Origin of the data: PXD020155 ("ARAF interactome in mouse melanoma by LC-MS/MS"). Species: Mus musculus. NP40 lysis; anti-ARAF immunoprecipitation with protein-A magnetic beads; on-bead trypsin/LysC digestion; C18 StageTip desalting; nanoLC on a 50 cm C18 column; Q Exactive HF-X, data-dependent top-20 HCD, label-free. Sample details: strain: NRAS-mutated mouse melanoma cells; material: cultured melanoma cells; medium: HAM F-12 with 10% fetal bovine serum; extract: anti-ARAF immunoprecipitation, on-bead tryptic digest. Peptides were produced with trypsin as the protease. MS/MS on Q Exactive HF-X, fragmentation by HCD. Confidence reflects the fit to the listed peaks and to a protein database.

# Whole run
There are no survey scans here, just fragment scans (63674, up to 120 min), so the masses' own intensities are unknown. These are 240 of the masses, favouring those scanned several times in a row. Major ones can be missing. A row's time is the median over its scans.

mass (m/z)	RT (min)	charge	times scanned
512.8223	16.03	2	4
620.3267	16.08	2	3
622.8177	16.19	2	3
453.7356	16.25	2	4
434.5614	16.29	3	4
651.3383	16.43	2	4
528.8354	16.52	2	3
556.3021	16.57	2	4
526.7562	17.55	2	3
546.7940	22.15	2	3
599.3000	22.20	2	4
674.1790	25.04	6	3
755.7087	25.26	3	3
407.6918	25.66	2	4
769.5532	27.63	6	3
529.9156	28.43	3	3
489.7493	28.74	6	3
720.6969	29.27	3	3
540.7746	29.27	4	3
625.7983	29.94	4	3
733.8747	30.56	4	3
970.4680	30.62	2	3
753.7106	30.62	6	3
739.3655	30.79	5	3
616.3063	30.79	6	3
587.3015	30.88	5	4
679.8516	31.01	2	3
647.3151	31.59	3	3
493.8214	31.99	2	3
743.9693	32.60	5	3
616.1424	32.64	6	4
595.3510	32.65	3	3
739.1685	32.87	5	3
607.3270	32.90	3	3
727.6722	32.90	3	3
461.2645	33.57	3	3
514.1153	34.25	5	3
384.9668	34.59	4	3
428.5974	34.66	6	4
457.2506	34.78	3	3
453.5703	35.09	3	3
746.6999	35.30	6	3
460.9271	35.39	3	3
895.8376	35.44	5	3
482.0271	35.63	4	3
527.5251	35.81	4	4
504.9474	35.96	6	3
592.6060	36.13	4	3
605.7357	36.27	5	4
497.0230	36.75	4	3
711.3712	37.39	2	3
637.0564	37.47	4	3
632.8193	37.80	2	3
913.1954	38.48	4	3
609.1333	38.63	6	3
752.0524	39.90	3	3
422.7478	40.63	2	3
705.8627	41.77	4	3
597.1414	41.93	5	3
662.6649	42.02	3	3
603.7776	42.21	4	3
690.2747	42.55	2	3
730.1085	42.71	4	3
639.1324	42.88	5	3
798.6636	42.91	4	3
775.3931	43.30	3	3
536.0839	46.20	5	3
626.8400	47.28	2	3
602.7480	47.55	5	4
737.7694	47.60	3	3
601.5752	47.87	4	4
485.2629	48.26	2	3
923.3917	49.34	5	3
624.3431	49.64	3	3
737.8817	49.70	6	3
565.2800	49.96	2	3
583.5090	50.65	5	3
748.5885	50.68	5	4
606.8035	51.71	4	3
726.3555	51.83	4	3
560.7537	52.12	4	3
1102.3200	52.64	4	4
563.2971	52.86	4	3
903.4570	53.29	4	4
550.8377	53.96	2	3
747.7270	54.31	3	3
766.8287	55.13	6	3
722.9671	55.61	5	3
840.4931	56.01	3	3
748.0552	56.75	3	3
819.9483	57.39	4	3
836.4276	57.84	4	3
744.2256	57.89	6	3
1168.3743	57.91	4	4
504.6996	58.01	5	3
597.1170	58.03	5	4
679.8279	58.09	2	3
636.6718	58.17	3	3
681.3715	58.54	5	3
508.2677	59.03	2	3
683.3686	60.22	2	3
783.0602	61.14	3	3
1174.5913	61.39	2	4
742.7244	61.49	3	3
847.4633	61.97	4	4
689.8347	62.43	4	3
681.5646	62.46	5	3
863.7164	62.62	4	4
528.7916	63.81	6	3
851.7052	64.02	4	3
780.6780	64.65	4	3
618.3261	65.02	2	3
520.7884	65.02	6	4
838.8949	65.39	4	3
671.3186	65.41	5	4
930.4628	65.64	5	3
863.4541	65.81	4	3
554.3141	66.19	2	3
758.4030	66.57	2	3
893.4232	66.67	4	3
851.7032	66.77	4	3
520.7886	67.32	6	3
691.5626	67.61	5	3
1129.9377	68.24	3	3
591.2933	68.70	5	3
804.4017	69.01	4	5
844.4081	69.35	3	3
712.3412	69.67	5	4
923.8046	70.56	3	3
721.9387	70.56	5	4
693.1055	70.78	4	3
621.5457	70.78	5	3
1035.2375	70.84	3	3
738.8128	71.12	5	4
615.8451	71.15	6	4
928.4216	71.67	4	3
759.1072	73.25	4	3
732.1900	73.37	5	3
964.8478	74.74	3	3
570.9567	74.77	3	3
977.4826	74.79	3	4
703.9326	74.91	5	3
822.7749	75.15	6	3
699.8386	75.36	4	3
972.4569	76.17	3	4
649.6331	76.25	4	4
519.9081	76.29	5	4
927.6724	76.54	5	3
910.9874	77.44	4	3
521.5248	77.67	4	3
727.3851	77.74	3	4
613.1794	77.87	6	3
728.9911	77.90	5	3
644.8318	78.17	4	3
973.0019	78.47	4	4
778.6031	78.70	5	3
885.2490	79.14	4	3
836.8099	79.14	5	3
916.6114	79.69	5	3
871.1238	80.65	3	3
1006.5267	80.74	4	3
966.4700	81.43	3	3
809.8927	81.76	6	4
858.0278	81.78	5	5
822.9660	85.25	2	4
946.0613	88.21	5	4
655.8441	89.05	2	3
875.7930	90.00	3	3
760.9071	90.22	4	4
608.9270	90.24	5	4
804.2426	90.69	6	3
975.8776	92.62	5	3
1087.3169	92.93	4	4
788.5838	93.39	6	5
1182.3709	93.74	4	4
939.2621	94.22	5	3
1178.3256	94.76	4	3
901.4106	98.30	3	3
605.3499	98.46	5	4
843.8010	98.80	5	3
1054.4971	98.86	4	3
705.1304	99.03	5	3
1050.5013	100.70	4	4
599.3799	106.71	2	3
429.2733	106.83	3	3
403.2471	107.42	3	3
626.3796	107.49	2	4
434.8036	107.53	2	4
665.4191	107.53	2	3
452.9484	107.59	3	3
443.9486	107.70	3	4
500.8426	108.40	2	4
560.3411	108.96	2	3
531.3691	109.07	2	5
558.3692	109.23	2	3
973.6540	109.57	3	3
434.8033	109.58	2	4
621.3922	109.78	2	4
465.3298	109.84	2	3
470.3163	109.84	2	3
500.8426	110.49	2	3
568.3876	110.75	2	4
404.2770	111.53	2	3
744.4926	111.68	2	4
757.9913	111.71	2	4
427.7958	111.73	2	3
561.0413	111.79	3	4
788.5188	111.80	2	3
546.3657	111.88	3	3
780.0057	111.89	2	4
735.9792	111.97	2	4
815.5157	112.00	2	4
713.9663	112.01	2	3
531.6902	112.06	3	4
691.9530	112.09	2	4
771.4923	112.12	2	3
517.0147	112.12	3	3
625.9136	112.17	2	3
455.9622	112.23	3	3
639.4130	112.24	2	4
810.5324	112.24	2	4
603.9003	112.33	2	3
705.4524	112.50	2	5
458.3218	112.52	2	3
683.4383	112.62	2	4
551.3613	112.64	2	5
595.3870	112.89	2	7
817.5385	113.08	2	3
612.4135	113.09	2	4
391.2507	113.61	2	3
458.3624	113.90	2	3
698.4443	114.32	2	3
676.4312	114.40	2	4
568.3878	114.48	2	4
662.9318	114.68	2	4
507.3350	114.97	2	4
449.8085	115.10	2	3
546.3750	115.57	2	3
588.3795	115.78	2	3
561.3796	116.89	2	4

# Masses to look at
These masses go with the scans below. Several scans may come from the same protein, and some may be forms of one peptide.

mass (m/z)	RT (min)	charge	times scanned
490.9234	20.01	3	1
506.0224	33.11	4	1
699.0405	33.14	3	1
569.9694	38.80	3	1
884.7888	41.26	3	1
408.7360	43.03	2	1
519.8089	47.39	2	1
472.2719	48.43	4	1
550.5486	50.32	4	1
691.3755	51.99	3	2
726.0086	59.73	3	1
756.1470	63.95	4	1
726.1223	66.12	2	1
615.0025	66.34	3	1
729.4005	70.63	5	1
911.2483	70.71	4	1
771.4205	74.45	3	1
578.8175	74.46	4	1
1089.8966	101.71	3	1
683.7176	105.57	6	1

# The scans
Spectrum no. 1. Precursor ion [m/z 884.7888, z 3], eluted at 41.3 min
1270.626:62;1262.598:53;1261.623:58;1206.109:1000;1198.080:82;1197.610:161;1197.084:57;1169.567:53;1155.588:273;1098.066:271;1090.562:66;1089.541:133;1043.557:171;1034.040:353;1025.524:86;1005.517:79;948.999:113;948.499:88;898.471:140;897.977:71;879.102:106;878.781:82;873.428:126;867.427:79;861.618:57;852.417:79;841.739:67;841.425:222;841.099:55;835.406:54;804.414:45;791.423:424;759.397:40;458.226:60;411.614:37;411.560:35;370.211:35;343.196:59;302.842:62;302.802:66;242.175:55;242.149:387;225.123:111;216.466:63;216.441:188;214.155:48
Call: IQTDQGNTNVPRLGDVQGVNNKER, highly likely, 90%
From: Putative gag-pol protein (gag-pol, Q1W5W7)
Fragment ions:
214.155 → a2
225.123 → b2-NH3
242.149 → b2
343.196 → b3
458.226 → b4
759.397 → y6
791.423 → y14^2+
878.781 → prec-H2O^3+
879.102 → prec-NH3^3+
897.977 → y16^2+
898.471 → y16^2+ M+1
948.499 → y17^2+
948.999 → y17^2+ M+1
1005.517 → y18^2+
1025.524 → y19-NH3^2+
1034.040 → y19^2+
1043.557 → y9
1089.541 → y20-NH3^2+
1098.066 → y20^2+
1155.588 → y21^2+
1197.084 → y22-H2O^2+
1197.610 → y11-H2O
1206.109 → y22^2+
1261.623 → y23-NH3^2+

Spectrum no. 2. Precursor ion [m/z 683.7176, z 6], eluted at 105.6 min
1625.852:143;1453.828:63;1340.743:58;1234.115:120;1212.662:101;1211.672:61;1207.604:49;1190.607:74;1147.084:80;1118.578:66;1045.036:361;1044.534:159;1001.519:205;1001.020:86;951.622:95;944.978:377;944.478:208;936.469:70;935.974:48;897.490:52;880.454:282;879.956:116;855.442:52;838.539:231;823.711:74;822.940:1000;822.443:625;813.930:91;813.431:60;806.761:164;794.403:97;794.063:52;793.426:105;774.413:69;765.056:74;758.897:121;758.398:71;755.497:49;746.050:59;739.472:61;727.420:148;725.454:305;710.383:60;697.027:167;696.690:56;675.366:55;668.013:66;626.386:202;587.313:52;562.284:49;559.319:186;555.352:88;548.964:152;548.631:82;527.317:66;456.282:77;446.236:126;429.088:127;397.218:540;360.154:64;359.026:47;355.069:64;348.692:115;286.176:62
Call: LLGDINWLRPFLKIPSAELRPLFSILEGDPHISSPR, about even, 60%; or something unlisted, about even, 40%
From: Putative gag-pol protein (gag-pol, Q1W5W7), if the peptide is right
Fragment ions:
348.692 → y6^2+
397.218 → y7^2+
446.236 → y4
559.319 → y5
774.413 → y21^3+
793.426 → y7
806.761 → y22^3+
1207.604 → y11

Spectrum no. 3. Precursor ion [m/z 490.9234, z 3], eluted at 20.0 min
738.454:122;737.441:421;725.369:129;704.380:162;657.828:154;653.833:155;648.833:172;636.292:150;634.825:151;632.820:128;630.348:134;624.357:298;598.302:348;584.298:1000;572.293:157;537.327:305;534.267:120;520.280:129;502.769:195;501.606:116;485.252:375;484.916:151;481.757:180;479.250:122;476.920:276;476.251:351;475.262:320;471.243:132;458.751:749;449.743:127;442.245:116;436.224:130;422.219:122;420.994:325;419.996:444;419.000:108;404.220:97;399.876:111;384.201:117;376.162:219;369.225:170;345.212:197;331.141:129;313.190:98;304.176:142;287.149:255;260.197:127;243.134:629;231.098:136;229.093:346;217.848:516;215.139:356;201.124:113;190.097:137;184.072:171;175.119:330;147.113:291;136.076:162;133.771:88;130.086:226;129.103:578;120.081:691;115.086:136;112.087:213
Call: FRYSGRTQAQTR, almost certain, 99%
From: Protein 4.1 (Epb41, P48193) (or a close relative)
Fragment ions:
112.087 → immonium R-NH3
120.081 → immonium F
136.076 → immonium Y
175.119 → y1
287.149 → b2-NH3
304.176 → b2
384.201 → b6^2+
404.220 → y3
422.219 → y7-NH3^2+
475.262 → y4
484.916 → prec-H2O^3+
485.252 → prec-NH3^3+
502.769 → y9^2+
534.267 → b9^2+
584.298 → y10^2+
598.302 → b10^2+
648.833 → b11^2+
653.833 → y11-NH3^2+
704.380 → y6

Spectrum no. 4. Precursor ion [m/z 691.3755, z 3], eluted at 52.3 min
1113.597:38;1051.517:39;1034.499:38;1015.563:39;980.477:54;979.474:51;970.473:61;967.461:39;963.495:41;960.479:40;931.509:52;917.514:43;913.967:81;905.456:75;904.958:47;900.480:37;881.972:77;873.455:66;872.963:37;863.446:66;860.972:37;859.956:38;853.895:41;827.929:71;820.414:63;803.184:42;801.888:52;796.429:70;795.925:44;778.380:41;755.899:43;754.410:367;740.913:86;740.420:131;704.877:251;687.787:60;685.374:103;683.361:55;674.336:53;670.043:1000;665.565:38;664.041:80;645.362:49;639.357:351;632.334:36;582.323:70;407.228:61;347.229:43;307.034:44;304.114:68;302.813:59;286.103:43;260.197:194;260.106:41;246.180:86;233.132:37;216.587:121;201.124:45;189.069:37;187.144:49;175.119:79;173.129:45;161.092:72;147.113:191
Call: GRLNRLPAAGVGDMVM(ox)ATVK, highly likely, 90%
From: Large ribosomal subunit protein uL14 (Rpl23, P62830)
Fragment ions:
147.113 → y1
201.124 → y4-NH3^2+
246.180 → y2
347.229 → y3
639.357 → b13^2+
670.043 → prec-CH4SO^3+
685.374 → prec-H2O^3+
704.877 → b14^2+
754.410 → b15^2+
778.380 → y7-NH3
827.929 → b16^2+
863.446 → b17^2+
873.455 → y17^2+
904.958 → b18-H2O^2+
905.456 → b18-NH3^2+
913.967 → b18^2+
963.495 → b19^2+
967.461 → y9

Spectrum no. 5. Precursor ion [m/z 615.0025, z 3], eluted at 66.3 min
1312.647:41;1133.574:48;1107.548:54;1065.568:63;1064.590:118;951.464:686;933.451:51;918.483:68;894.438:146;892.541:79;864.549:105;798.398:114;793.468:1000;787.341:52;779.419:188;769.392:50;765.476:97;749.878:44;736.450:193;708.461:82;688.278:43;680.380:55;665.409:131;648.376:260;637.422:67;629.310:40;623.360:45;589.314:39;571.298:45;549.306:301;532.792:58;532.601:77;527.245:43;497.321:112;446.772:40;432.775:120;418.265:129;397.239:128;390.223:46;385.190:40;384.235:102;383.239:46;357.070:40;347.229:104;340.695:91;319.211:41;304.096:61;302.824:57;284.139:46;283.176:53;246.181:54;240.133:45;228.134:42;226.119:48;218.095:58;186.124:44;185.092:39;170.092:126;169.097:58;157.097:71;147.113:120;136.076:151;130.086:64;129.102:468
Relative to scan 4, the neutral mass is about 229.12 Da lighter. Shared peaks include scan 4's y1, y2 and y3.
Call: LNRLPAAGVGDMVMATVK, almost certain, 99%
From: Large ribosomal subunit protein uL14 (Rpl23, P62830)
Fragment ions:
129.102 → y1-H2O
130.086 → y1-NH3
147.113 → y1
157.097 → internal-GV
169.097 → internal-PA
228.134 → b2
240.133 → internal-PAA
246.181 → y2
304.096 → internal-GDM
347.229 → y3
384.235 → b3
397.239 → b8^2+
418.265 → y4
446.772 → b9^2+
497.321 → b4
532.792 → b11^2+
549.306 → y5
589.314 → b12-H2O^2+
648.376 → y6
665.409 → b6
736.450 → b7
765.476 → a8
779.419 → y7
793.468 → b8
892.541 → b9
894.438 → y8
933.451 → y9-H2O
951.464 → y9
1064.590 → b11
1107.548 → y11

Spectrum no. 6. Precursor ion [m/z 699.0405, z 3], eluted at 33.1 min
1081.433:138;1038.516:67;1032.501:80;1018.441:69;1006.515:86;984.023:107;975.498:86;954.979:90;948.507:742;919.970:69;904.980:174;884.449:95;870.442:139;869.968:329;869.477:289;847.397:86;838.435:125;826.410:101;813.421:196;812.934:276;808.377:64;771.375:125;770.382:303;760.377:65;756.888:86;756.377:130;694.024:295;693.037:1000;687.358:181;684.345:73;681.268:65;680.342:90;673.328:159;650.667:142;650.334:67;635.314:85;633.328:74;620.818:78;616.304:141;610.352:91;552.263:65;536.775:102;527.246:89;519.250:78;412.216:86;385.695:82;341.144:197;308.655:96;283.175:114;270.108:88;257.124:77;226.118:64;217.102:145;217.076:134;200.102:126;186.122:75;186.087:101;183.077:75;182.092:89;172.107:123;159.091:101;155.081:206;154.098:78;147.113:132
Call: QASALIDRPAPHFERTASK, almost certain, 99%
From: Protein 4.1 (Epb41, P48193)
Fragment ions:
147.113 → y1
172.107 → a2
182.092 → b2-H2O
183.077 → b2-NH3
200.102 → b2
270.108 → b3-NH3
341.144 → b4-NH3
536.775 → y9^2+
620.818 → y11^2+
693.037 → prec-H2O^3+
756.377 → y13^2+
812.934 → y14^2+
838.435 → y7
869.477 → y15^2+
904.980 → y16^2+
948.507 → y17^2+
975.498 → y8
984.023 → y18^2+
1006.515 → b10-NH3

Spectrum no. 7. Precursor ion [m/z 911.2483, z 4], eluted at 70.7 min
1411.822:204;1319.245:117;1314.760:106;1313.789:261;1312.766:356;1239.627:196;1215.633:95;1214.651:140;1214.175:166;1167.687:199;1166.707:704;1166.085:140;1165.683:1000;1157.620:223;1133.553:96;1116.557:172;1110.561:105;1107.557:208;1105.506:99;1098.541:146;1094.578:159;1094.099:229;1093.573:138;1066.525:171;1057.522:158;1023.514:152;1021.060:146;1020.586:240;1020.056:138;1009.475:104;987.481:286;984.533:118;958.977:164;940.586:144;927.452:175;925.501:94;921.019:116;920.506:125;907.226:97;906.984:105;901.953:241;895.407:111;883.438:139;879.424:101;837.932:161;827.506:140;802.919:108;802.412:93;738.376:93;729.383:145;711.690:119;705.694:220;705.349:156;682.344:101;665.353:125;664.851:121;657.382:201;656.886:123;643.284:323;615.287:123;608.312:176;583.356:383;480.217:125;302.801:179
Call: IDNHYPKHPILQFAQNQSVVFPQITVRNPLK, almost certain, 99%
From: Putative gag-pol protein (gag-pol, Q1W5W7)
Fragment ions:
480.217 → b4
583.356 → y10^2+
608.312 → b10^2+
615.287 → a5
643.284 → b5
656.886 → y11^2+
664.851 → b11^2+
665.353 → b11^2+ M+1
682.344 → b17^3+
802.412 → b13^2+
802.919 → b13^2+ M+1
827.506 → y7
837.932 → b14^2+
901.953 → b15^2+
906.984 → prec-NH3^4+
907.226 → prec-NH3^4+ M+1
920.506 → y16^2+
925.501 → y24^3+
940.586 → y8
958.977 → b16^2+
984.533 → y17^2+
987.481 → b8-H2O
1020.056 → y18^2+
1057.522 → b18-H2O^2+
1066.525 → b18^2+
1107.557 → b19-NH3^2+
1157.620 → y20^2+
1165.683 → y10
1214.175 → y21^2+
1214.651 → prec^3+
1215.633 → b10
1312.766 → y11
1319.245 → y23^2+
1411.822 → y12

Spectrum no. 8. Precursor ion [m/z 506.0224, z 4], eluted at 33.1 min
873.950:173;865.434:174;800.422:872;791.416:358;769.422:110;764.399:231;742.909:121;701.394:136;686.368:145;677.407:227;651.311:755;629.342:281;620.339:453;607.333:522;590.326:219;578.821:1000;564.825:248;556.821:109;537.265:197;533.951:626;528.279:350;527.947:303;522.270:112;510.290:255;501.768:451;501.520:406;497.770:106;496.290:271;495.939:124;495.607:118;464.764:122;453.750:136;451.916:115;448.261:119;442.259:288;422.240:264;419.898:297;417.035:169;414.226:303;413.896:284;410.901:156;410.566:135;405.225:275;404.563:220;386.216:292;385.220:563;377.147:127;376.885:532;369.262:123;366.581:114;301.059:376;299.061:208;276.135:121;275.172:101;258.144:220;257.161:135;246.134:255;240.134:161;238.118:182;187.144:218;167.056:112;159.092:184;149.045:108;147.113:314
Call: VEIRRDHLHTLNDFQK, almost certain, 99%
From: Putative gag-pol protein (gag-pol, Q1W5W7)
Fragment ions:
147.113 → y1
257.161 → y2-H2O
258.144 → y2-NH3
275.172 → y2
276.135 → internal-FQ
377.147 → internal-NDF
385.220 → b6^2+
386.216 → b9^3+
419.898 → b10^3+
422.240 → y3
453.750 → b7^2+
495.607 → b12^3+
495.939 → b12^3+ M+1
501.520 → prec-H2O^4+
501.768 → prec-NH3^4+
510.290 → b8^2+
533.951 → b13^3+
537.265 → y4
578.821 → b9^2+
620.339 → b10-H2O^2+
629.342 → b10^2+
651.311 → y5
742.909 → b12^2+
764.399 → y6
769.422 → b6
791.416 → b13-H2O^2+
800.422 → b13^2+
865.434 → y7
873.950 → b14^2+

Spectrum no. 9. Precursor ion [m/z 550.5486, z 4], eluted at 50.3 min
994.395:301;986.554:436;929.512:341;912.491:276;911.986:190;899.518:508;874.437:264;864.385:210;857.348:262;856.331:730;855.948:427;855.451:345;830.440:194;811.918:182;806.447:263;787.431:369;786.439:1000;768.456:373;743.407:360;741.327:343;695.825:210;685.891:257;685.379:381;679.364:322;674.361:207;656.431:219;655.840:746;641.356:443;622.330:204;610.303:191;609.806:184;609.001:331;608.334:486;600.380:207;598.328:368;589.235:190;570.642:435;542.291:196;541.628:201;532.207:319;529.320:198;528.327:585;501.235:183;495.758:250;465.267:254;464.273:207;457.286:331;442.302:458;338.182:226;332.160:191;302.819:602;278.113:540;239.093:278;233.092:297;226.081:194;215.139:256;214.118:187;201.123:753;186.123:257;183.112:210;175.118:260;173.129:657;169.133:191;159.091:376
Call: YNVISHDSIQISWKAPRGK, almost certain, 98%
From: Collagen alpha-1(XIV) chain (Col14a1, Q80X19)
Fragment ions:
159.091 → immonium W
186.123 → y2-H2O
278.113 → b2
338.182 → internal-ISH
457.286 → y4
465.267 → y8^2+
528.327 → y5
541.628 → y14^3+
570.642 → y15^3+
608.334 → y16^3+
641.356 → y17^3+
656.431 → y6
679.364 → y18^3+
685.891 → y12^2+
743.407 → y13^2+
855.451 → y15^2+
855.948 → y15^2+ M+1
911.986 → y16^2+
912.491 → y8-NH3

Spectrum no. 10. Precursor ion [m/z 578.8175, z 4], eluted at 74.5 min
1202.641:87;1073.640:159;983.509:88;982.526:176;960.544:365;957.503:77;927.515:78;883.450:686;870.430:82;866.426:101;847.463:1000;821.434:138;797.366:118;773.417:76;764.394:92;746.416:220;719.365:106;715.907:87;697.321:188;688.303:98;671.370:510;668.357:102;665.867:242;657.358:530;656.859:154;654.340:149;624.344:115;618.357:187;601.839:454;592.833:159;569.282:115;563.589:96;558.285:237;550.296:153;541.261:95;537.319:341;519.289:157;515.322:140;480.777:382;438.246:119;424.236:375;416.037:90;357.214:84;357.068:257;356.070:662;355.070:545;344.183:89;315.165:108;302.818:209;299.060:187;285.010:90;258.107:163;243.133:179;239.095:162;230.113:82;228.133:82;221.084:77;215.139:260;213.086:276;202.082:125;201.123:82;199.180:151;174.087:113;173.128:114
Call: NSLKDLPDVQELITQVRSEK, almost certain, 99%
From: Signal recognition particle subunit SRP68 (Srp68, Q8BMA6)
Fragment ions:
173.128 → internal-SL-CO
174.087 → a2
201.123 → internal-SL
202.082 → b2
213.086 → internal-PD
215.139 → internal-IT
228.133 → internal-VQ
230.113 → internal-TQ
243.133 → internal-EL
258.107 → internal-QE
315.165 → b3
357.214 → internal-LKD
424.236 → y7^2+
480.777 → y8^2+
519.289 → y4
537.319 → y9^2+
541.261 → b5-NH3
558.285 → b5
592.833 → y10-H2O^2+
601.839 → y10^2+
618.357 → y5
654.340 → b6-NH3
656.859 → y11-H2O^2+
657.358 → y11-NH3^2+
665.867 → y11^2+
671.370 → b6
746.416 → y6
764.394 → y13-NH3^2+
821.434 → y14^2+
847.463 → y7
866.426 → b8-NH3
883.450 → b8
960.544 → y8
982.526 → b9
1073.640 → y9

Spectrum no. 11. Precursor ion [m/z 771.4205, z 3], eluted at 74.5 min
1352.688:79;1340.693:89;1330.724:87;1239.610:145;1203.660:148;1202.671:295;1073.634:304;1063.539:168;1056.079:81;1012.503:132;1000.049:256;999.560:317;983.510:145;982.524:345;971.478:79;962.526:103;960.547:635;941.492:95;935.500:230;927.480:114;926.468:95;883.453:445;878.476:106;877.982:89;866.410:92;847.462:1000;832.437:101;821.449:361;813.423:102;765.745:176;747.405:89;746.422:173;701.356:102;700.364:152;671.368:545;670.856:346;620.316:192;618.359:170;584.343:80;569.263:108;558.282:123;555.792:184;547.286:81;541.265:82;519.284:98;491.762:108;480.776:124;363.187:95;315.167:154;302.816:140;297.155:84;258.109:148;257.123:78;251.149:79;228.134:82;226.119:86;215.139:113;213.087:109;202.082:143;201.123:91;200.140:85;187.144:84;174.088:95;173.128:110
Same neutral mass as scan 10, at another charge and at about the same time. The peaks in common include scan 10's y4, y5, y6, y7, y8, y8^2+, y9 and y14^2+.
Call: NSLKDLPDVQELITQVRSEK, almost certain, 99%
From: Signal recognition particle subunit SRP68 (Srp68, Q8BMA6)
Fragment ions:
173.128 → internal-SL-CO
174.088 → a2
187.144 → internal-IT-CO
200.140 → internal-VQ-CO
201.123 → internal-SL
202.082 → b2
213.087 → internal-PD
215.139 → internal-IT
228.134 → internal-VQ
258.109 → internal-QE
297.155 → b3-H2O
315.167 → b3
363.187 → y3
480.776 → y8^2+
491.762 → b9^2+
519.284 → y4
541.265 → b5-NH3
547.286 → b10-NH3^2+
555.792 → b10^2+
558.282 → b5
618.359 → y5
620.316 → b11^2+
671.368 → b6
746.422 → y6
765.745 → prec-NH3^3+
821.449 → y14^2+
847.462 → y7
866.410 → b8-NH3
877.982 → y15^2+
878.476 → y15^2+ M+1
883.453 → b8
935.500 → y16^2+
960.547 → y8
982.524 → b9
999.560 → y17^2+
1056.079 → y18^2+
1073.634 → y9
1202.671 → y10
1239.610 → b11
1330.724 → y11
1352.688 → b12

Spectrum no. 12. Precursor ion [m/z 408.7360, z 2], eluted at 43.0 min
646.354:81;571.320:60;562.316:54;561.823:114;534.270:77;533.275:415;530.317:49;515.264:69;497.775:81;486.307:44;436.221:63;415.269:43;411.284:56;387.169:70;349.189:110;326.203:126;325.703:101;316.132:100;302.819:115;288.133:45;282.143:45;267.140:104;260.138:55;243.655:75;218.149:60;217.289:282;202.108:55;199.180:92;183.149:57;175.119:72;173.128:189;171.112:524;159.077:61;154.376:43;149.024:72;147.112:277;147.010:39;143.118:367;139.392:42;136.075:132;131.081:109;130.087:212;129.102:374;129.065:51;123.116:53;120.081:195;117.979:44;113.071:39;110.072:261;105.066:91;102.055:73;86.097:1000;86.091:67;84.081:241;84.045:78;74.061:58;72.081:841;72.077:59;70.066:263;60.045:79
Call: VALPSMAK, almost certain, 99%
From: Putative gag-pol protein (gag-pol, Q1W5W7)
Fragment ions:
60.045 → immonium S
70.066 → immonium P
72.081 → immonium V
84.081 → immonium K-NH3
86.097 → immonium L/I
129.102 → y1-H2O
130.087 → y1-NH3
143.118 → a2
147.112 → y1
171.112 → b2
218.149 → y2
267.140 → y5^2+
316.132 → internal-PSM
349.189 → y3
387.169 → internal-PSMA
436.221 → y4
515.264 → y5-H2O
533.275 → y5
646.354 → y6

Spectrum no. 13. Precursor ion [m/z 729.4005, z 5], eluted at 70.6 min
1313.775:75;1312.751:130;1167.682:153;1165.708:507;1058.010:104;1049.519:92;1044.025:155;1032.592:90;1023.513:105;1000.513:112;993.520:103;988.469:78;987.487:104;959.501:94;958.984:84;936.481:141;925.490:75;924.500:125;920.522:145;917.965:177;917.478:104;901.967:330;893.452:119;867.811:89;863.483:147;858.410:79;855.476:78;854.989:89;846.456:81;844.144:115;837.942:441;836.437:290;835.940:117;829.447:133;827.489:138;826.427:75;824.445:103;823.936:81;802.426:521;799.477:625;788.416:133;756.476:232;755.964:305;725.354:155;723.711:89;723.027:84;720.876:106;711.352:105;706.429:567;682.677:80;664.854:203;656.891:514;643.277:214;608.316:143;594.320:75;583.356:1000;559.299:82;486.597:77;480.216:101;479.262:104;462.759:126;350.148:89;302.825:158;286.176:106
Call: IDNHYPKHPILQFAQNQSVVFPQITVRNPLK selected as M+1, highly likely, 90%
From: Putative gag-pol protein (gag-pol, Q1W5W7)
Fragment ions:
286.176 → internal-SVV
480.216 → b4
583.356 → y10^2+
608.316 → b10^2+
643.277 → b5
656.891 → y11^2+
664.854 → b11^2+
706.429 → y12^2+
711.352 → b18^3+
755.964 → y13^2+
799.477 → y14^2+
802.426 → b13^2+
826.427 → b21^3+
837.942 → b14^2+
854.989 → y15-NH3^2+
893.452 → b15-NH3^2+
901.967 → b15^2+
920.522 → y16^2+
958.984 → b16^2+
987.487 → b8-H2O
988.469 → b8-NH3
1058.010 → b18-NH3^2+
1165.708 → y10
1312.751 → y11

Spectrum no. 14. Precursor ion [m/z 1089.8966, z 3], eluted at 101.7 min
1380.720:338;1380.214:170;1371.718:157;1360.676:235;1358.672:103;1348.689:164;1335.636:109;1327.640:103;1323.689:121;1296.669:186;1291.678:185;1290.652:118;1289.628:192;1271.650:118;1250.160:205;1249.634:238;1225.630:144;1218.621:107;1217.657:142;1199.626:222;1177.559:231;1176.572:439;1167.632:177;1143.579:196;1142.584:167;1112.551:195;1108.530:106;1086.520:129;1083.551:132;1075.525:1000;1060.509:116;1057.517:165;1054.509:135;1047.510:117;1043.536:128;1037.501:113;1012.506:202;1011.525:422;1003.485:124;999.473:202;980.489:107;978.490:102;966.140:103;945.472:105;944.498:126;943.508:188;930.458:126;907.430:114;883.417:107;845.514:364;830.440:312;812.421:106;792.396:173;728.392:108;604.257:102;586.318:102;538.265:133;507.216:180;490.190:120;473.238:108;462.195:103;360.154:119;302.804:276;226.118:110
Call: YGTNANFTLAQLDRLAGVALTPADWQM(ox)IAK selected as M+2, about even, 40%; or YGTNANFTLAQ(deam)LDRLAGVALTPADWQM(ox)IAK selected as M+1, less likely, 20%; or something unlisted, about even, 40%
From: Putative gag-pol protein (gag-pol, Q1W5W7), if the peptide is right
Fragment ions (first sequence):
490.190 → b5-NH3
507.216 → b5
538.265 → y9^2+
792.396 → y6
907.430 → y7
944.498 → b18-H2O^2+
978.490 → y8
980.489 → b19-NH3^2+
1011.525 → y9-CH4SO
1057.517 → y9-H2O
1075.525 → y9
1083.551 → prec-NH3^3+
1176.572 → y10
1271.650 → y11-H2O
1360.676 → y12
1371.718 → y25-NH3^2+
1380.214 → y25^2+
1380.720 → y25^2+ M+1

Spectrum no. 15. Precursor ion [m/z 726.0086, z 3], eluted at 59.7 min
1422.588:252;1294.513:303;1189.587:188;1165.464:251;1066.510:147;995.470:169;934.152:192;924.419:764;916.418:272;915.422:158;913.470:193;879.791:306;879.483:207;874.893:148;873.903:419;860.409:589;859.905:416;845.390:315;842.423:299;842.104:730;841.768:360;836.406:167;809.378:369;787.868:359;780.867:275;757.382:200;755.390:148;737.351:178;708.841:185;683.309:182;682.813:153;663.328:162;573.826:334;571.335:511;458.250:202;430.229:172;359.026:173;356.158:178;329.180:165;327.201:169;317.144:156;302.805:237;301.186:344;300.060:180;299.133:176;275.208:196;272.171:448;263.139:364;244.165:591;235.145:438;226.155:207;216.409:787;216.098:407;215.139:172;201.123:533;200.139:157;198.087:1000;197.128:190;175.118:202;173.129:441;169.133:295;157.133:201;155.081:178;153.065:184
Call: GSAITGPVAKEC(gsh)ADLWPR, more likely than not, 80%; or something unlisted, less likely, 20%
From: Large ribosomal subunit protein uL14 (Rpl23, P62830), if the peptide is right
Fragment ions:
175.118 → y1
198.087 → b3-H2O
216.098 → b3
272.171 → y2
301.186 → a4
329.180 → b4
430.229 → b5
458.250 → y3
571.335 → y4
787.868 → y11-H2O^2+
845.390 → y12^2+
873.903 → y13^2+
915.422 → y14-H2O^2+
924.419 → y14^2+
1165.464 → y7
1294.513 → y8
1422.588 → y9

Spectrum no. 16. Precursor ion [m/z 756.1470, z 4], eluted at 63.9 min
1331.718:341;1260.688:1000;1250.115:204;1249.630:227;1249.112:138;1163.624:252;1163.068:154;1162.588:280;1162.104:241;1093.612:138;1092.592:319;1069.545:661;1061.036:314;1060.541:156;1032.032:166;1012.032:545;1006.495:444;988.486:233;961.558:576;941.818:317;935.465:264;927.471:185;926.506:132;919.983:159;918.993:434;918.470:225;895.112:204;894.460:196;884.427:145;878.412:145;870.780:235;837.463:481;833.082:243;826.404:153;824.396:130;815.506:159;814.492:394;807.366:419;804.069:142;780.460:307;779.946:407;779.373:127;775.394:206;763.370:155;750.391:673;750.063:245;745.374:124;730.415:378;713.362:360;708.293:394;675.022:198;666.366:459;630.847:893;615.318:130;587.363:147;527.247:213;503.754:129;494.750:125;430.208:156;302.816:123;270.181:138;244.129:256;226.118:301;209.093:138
Call: VVAAALSSPVEAARNFHNNFHVTAETLR, highly likely, 90%
From: Putative gag-pol protein (gag-pol, Q1W5W7)
Fragment ions:
270.181 → b3
804.069 → y21^3+
833.082 → y22^3+
870.780 → y23^3+
894.460 → y24^3+
926.506 → y8
941.818 → y26^3+
1162.104 → y20^2+
1249.112 → y22^2+

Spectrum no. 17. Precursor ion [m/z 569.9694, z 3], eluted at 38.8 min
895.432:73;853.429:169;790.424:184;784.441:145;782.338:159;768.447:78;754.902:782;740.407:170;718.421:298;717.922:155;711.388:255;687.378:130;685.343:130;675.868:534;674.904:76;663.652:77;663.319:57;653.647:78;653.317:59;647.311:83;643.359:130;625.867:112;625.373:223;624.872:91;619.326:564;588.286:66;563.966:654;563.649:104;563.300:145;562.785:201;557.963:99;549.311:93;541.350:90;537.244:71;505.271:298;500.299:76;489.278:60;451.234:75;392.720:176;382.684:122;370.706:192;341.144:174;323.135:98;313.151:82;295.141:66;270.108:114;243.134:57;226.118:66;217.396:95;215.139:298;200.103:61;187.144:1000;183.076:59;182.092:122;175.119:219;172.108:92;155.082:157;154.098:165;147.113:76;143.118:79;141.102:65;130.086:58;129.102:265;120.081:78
Against scan 6, the neutral mass is about 387.21 Da lighter. Shared peaks include that scan's b2. Moved by the same mass, divided by the ion's charge: that scan's y8 to 588.286 (y4 here), y14^2+ to 619.326 (y10^2+ here), y15^2+ to 675.868 (y11^2+ here), y16^2+ to 711.388 (y12^2+ here), y17^2+ to 754.902 (y13^2+ here).
Call: QASALIDRPAPHFER, almost certain, 99%
From: Protein 4.1 (Epb41, P48193)
Fragment ions:
120.081 → immonium F
172.108 → a2
175.119 → y1
182.092 → b2-H2O
183.076 → b2-NH3
200.103 → b2
226.118 → y3^2+
270.108 → b3-NH3
341.144 → b4-NH3
451.234 → y3
505.271 → y8^2+
562.785 → y9^2+
563.966 → prec-H2O^3+
588.286 → y4
619.326 → y10^2+
675.868 → y11^2+
685.343 → y5
711.388 → y12^2+
754.902 → y13^2+
790.424 → y14^2+
853.429 → y7

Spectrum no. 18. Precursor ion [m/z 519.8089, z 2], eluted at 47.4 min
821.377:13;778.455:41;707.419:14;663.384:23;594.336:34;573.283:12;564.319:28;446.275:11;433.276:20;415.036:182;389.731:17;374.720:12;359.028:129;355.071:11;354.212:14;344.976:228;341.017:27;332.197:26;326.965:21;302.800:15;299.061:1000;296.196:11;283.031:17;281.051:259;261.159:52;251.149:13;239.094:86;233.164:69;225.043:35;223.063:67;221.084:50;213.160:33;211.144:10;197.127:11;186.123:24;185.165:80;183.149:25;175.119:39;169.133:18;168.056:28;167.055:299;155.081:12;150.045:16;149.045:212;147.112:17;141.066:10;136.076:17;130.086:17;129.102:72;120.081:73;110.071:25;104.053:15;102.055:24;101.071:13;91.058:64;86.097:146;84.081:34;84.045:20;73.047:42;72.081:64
Call: FLALGSKFR, highly likely, 90%
From: Protein 4.1 (Epb41, P48193)
Fragment ions:
84.081 → immonium K-NH3
86.097 → immonium L/I
120.081 → immonium F
175.119 → y1
233.164 → a2
261.159 → b2
332.197 → b3
354.212 → y6^2+
389.731 → y7^2+
446.275 → y8^2+
594.336 → y5
707.419 → y6
778.455 → y7

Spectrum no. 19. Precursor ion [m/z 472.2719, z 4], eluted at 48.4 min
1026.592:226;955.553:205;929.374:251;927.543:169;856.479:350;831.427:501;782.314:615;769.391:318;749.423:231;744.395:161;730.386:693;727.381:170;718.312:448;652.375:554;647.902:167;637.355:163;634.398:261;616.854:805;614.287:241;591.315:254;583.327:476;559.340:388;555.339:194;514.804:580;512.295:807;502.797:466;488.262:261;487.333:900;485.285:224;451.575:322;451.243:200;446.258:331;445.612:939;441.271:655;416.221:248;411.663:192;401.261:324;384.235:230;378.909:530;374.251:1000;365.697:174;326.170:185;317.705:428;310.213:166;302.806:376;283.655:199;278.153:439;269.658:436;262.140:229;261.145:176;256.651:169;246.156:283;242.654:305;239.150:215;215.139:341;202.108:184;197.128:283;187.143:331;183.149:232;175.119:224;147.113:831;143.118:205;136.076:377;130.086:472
Call: VRQQAADLISRTAVVMK, almost certain, 99%
From: Splicing factor 3B subunit 1 (Sf3b1, Q99NB9)
Fragment ions:
130.086 → y1-NH3
147.113 → y1
239.150 → b2-NH3
256.651 → b4^2+
278.153 → y2
283.655 → b5-NH3^2+
384.235 → b3
446.258 → y8^2+
502.797 → y9^2+
512.295 → b4
555.339 → a5
559.340 → y10^2+
583.327 → b5
616.854 → y11^2+
652.375 → y12^2+
769.391 → b7
Another precursor seems to contribute: SM(ox)RFEDFLARK (3+), giving y3 374.251, y4 487.333, y5 634.398, b6 782.314

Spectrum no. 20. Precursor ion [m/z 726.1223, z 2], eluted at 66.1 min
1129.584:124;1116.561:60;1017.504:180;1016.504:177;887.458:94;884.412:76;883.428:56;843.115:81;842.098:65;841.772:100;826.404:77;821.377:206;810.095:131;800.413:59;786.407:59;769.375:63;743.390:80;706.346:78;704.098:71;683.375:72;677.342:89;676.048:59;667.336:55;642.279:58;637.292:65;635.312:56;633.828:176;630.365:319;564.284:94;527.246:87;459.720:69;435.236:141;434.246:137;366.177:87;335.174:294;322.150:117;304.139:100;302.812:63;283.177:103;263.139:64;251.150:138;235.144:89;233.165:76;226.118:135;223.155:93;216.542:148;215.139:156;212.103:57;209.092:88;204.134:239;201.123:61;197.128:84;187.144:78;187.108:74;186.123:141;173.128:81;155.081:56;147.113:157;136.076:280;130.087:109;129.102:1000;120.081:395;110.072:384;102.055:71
Call: no peptide assigned

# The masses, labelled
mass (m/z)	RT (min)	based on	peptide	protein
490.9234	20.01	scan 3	FRYSGRTQAQTR	Epb41 (or a close relative)
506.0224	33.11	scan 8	VEIRRDHLHTLNDFQK	gag-pol
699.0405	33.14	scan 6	QASALIDRPAPHFERTASK	Epb41
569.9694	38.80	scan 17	QASALIDRPAPHFER	Epb41
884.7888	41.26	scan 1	IQTDQGNTNVPRLGDVQGVNNKER	gag-pol
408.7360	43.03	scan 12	VALPSMAK	gag-pol
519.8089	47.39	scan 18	FLALGSKFR	Epb41
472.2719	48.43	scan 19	VRQQAADLISRTAVVMK	Sf3b1
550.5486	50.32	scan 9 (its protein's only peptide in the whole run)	YNVISHDSIQISWKAPRGK	Col14a1 (rests on one peptide)
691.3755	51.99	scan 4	GRLNRLPAAGVGDMVM(ox)ATVK	Rpl23
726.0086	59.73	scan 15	GSAITGPVAKEC(gsh)ADLWPR (uncertain)	Rpl23, if the peptide is right
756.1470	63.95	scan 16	VVAAALSSPVEAARNFHNNFHVTAETLR	gag-pol
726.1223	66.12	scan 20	unknown	-
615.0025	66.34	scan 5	LNRLPAAGVGDMVMATVK	Rpl23
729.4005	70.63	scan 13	IDNHYPKHPILQFAQNQSVVFPQITVRNPLK selected as M+1	gag-pol
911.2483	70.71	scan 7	IDNHYPKHPILQFAQNQSVVFPQITVRNPLK	gag-pol
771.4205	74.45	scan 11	NSLKDLPDVQELITQVRSEK	Srp68
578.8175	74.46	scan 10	NSLKDLPDVQELITQVRSEK	Srp68
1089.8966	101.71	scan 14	YGTNANFTLAQLDRLAGVALTPADWQM(ox)IAK selected as M+2 (only a guess)	gag-pol, if the peptide is right
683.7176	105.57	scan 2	LLGDINWLRPFLKIPSAELRPLFSILEGDPHISSPR (uncertain)	gag-pol, if the peptide is right

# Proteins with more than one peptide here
- Scans 1, 7, 8, 12, 13 and 16: 5 peptides of Putative gag-pol protein (gag-pol, Q1W5W7). These scans cover residues 267-274, 422-437, 597-627, 753-780 and 1027-1050 of its 1067 residues. Scans 2 and 14 may belong here too.
- Scans 3, 6, 17 and 18: 4 peptides of Protein 4.1 (Epb41, P48193). These scans cover residues 501-538 of its 858 residues. 1 of the peptides could also come from a close relative.
- Scans 4 and 5: 2 peptides of Large ribosomal subunit protein uL14 (Rpl23, P62830). These scans cover residues 47-66 of its 140 residues. Scan 15 may belong here too.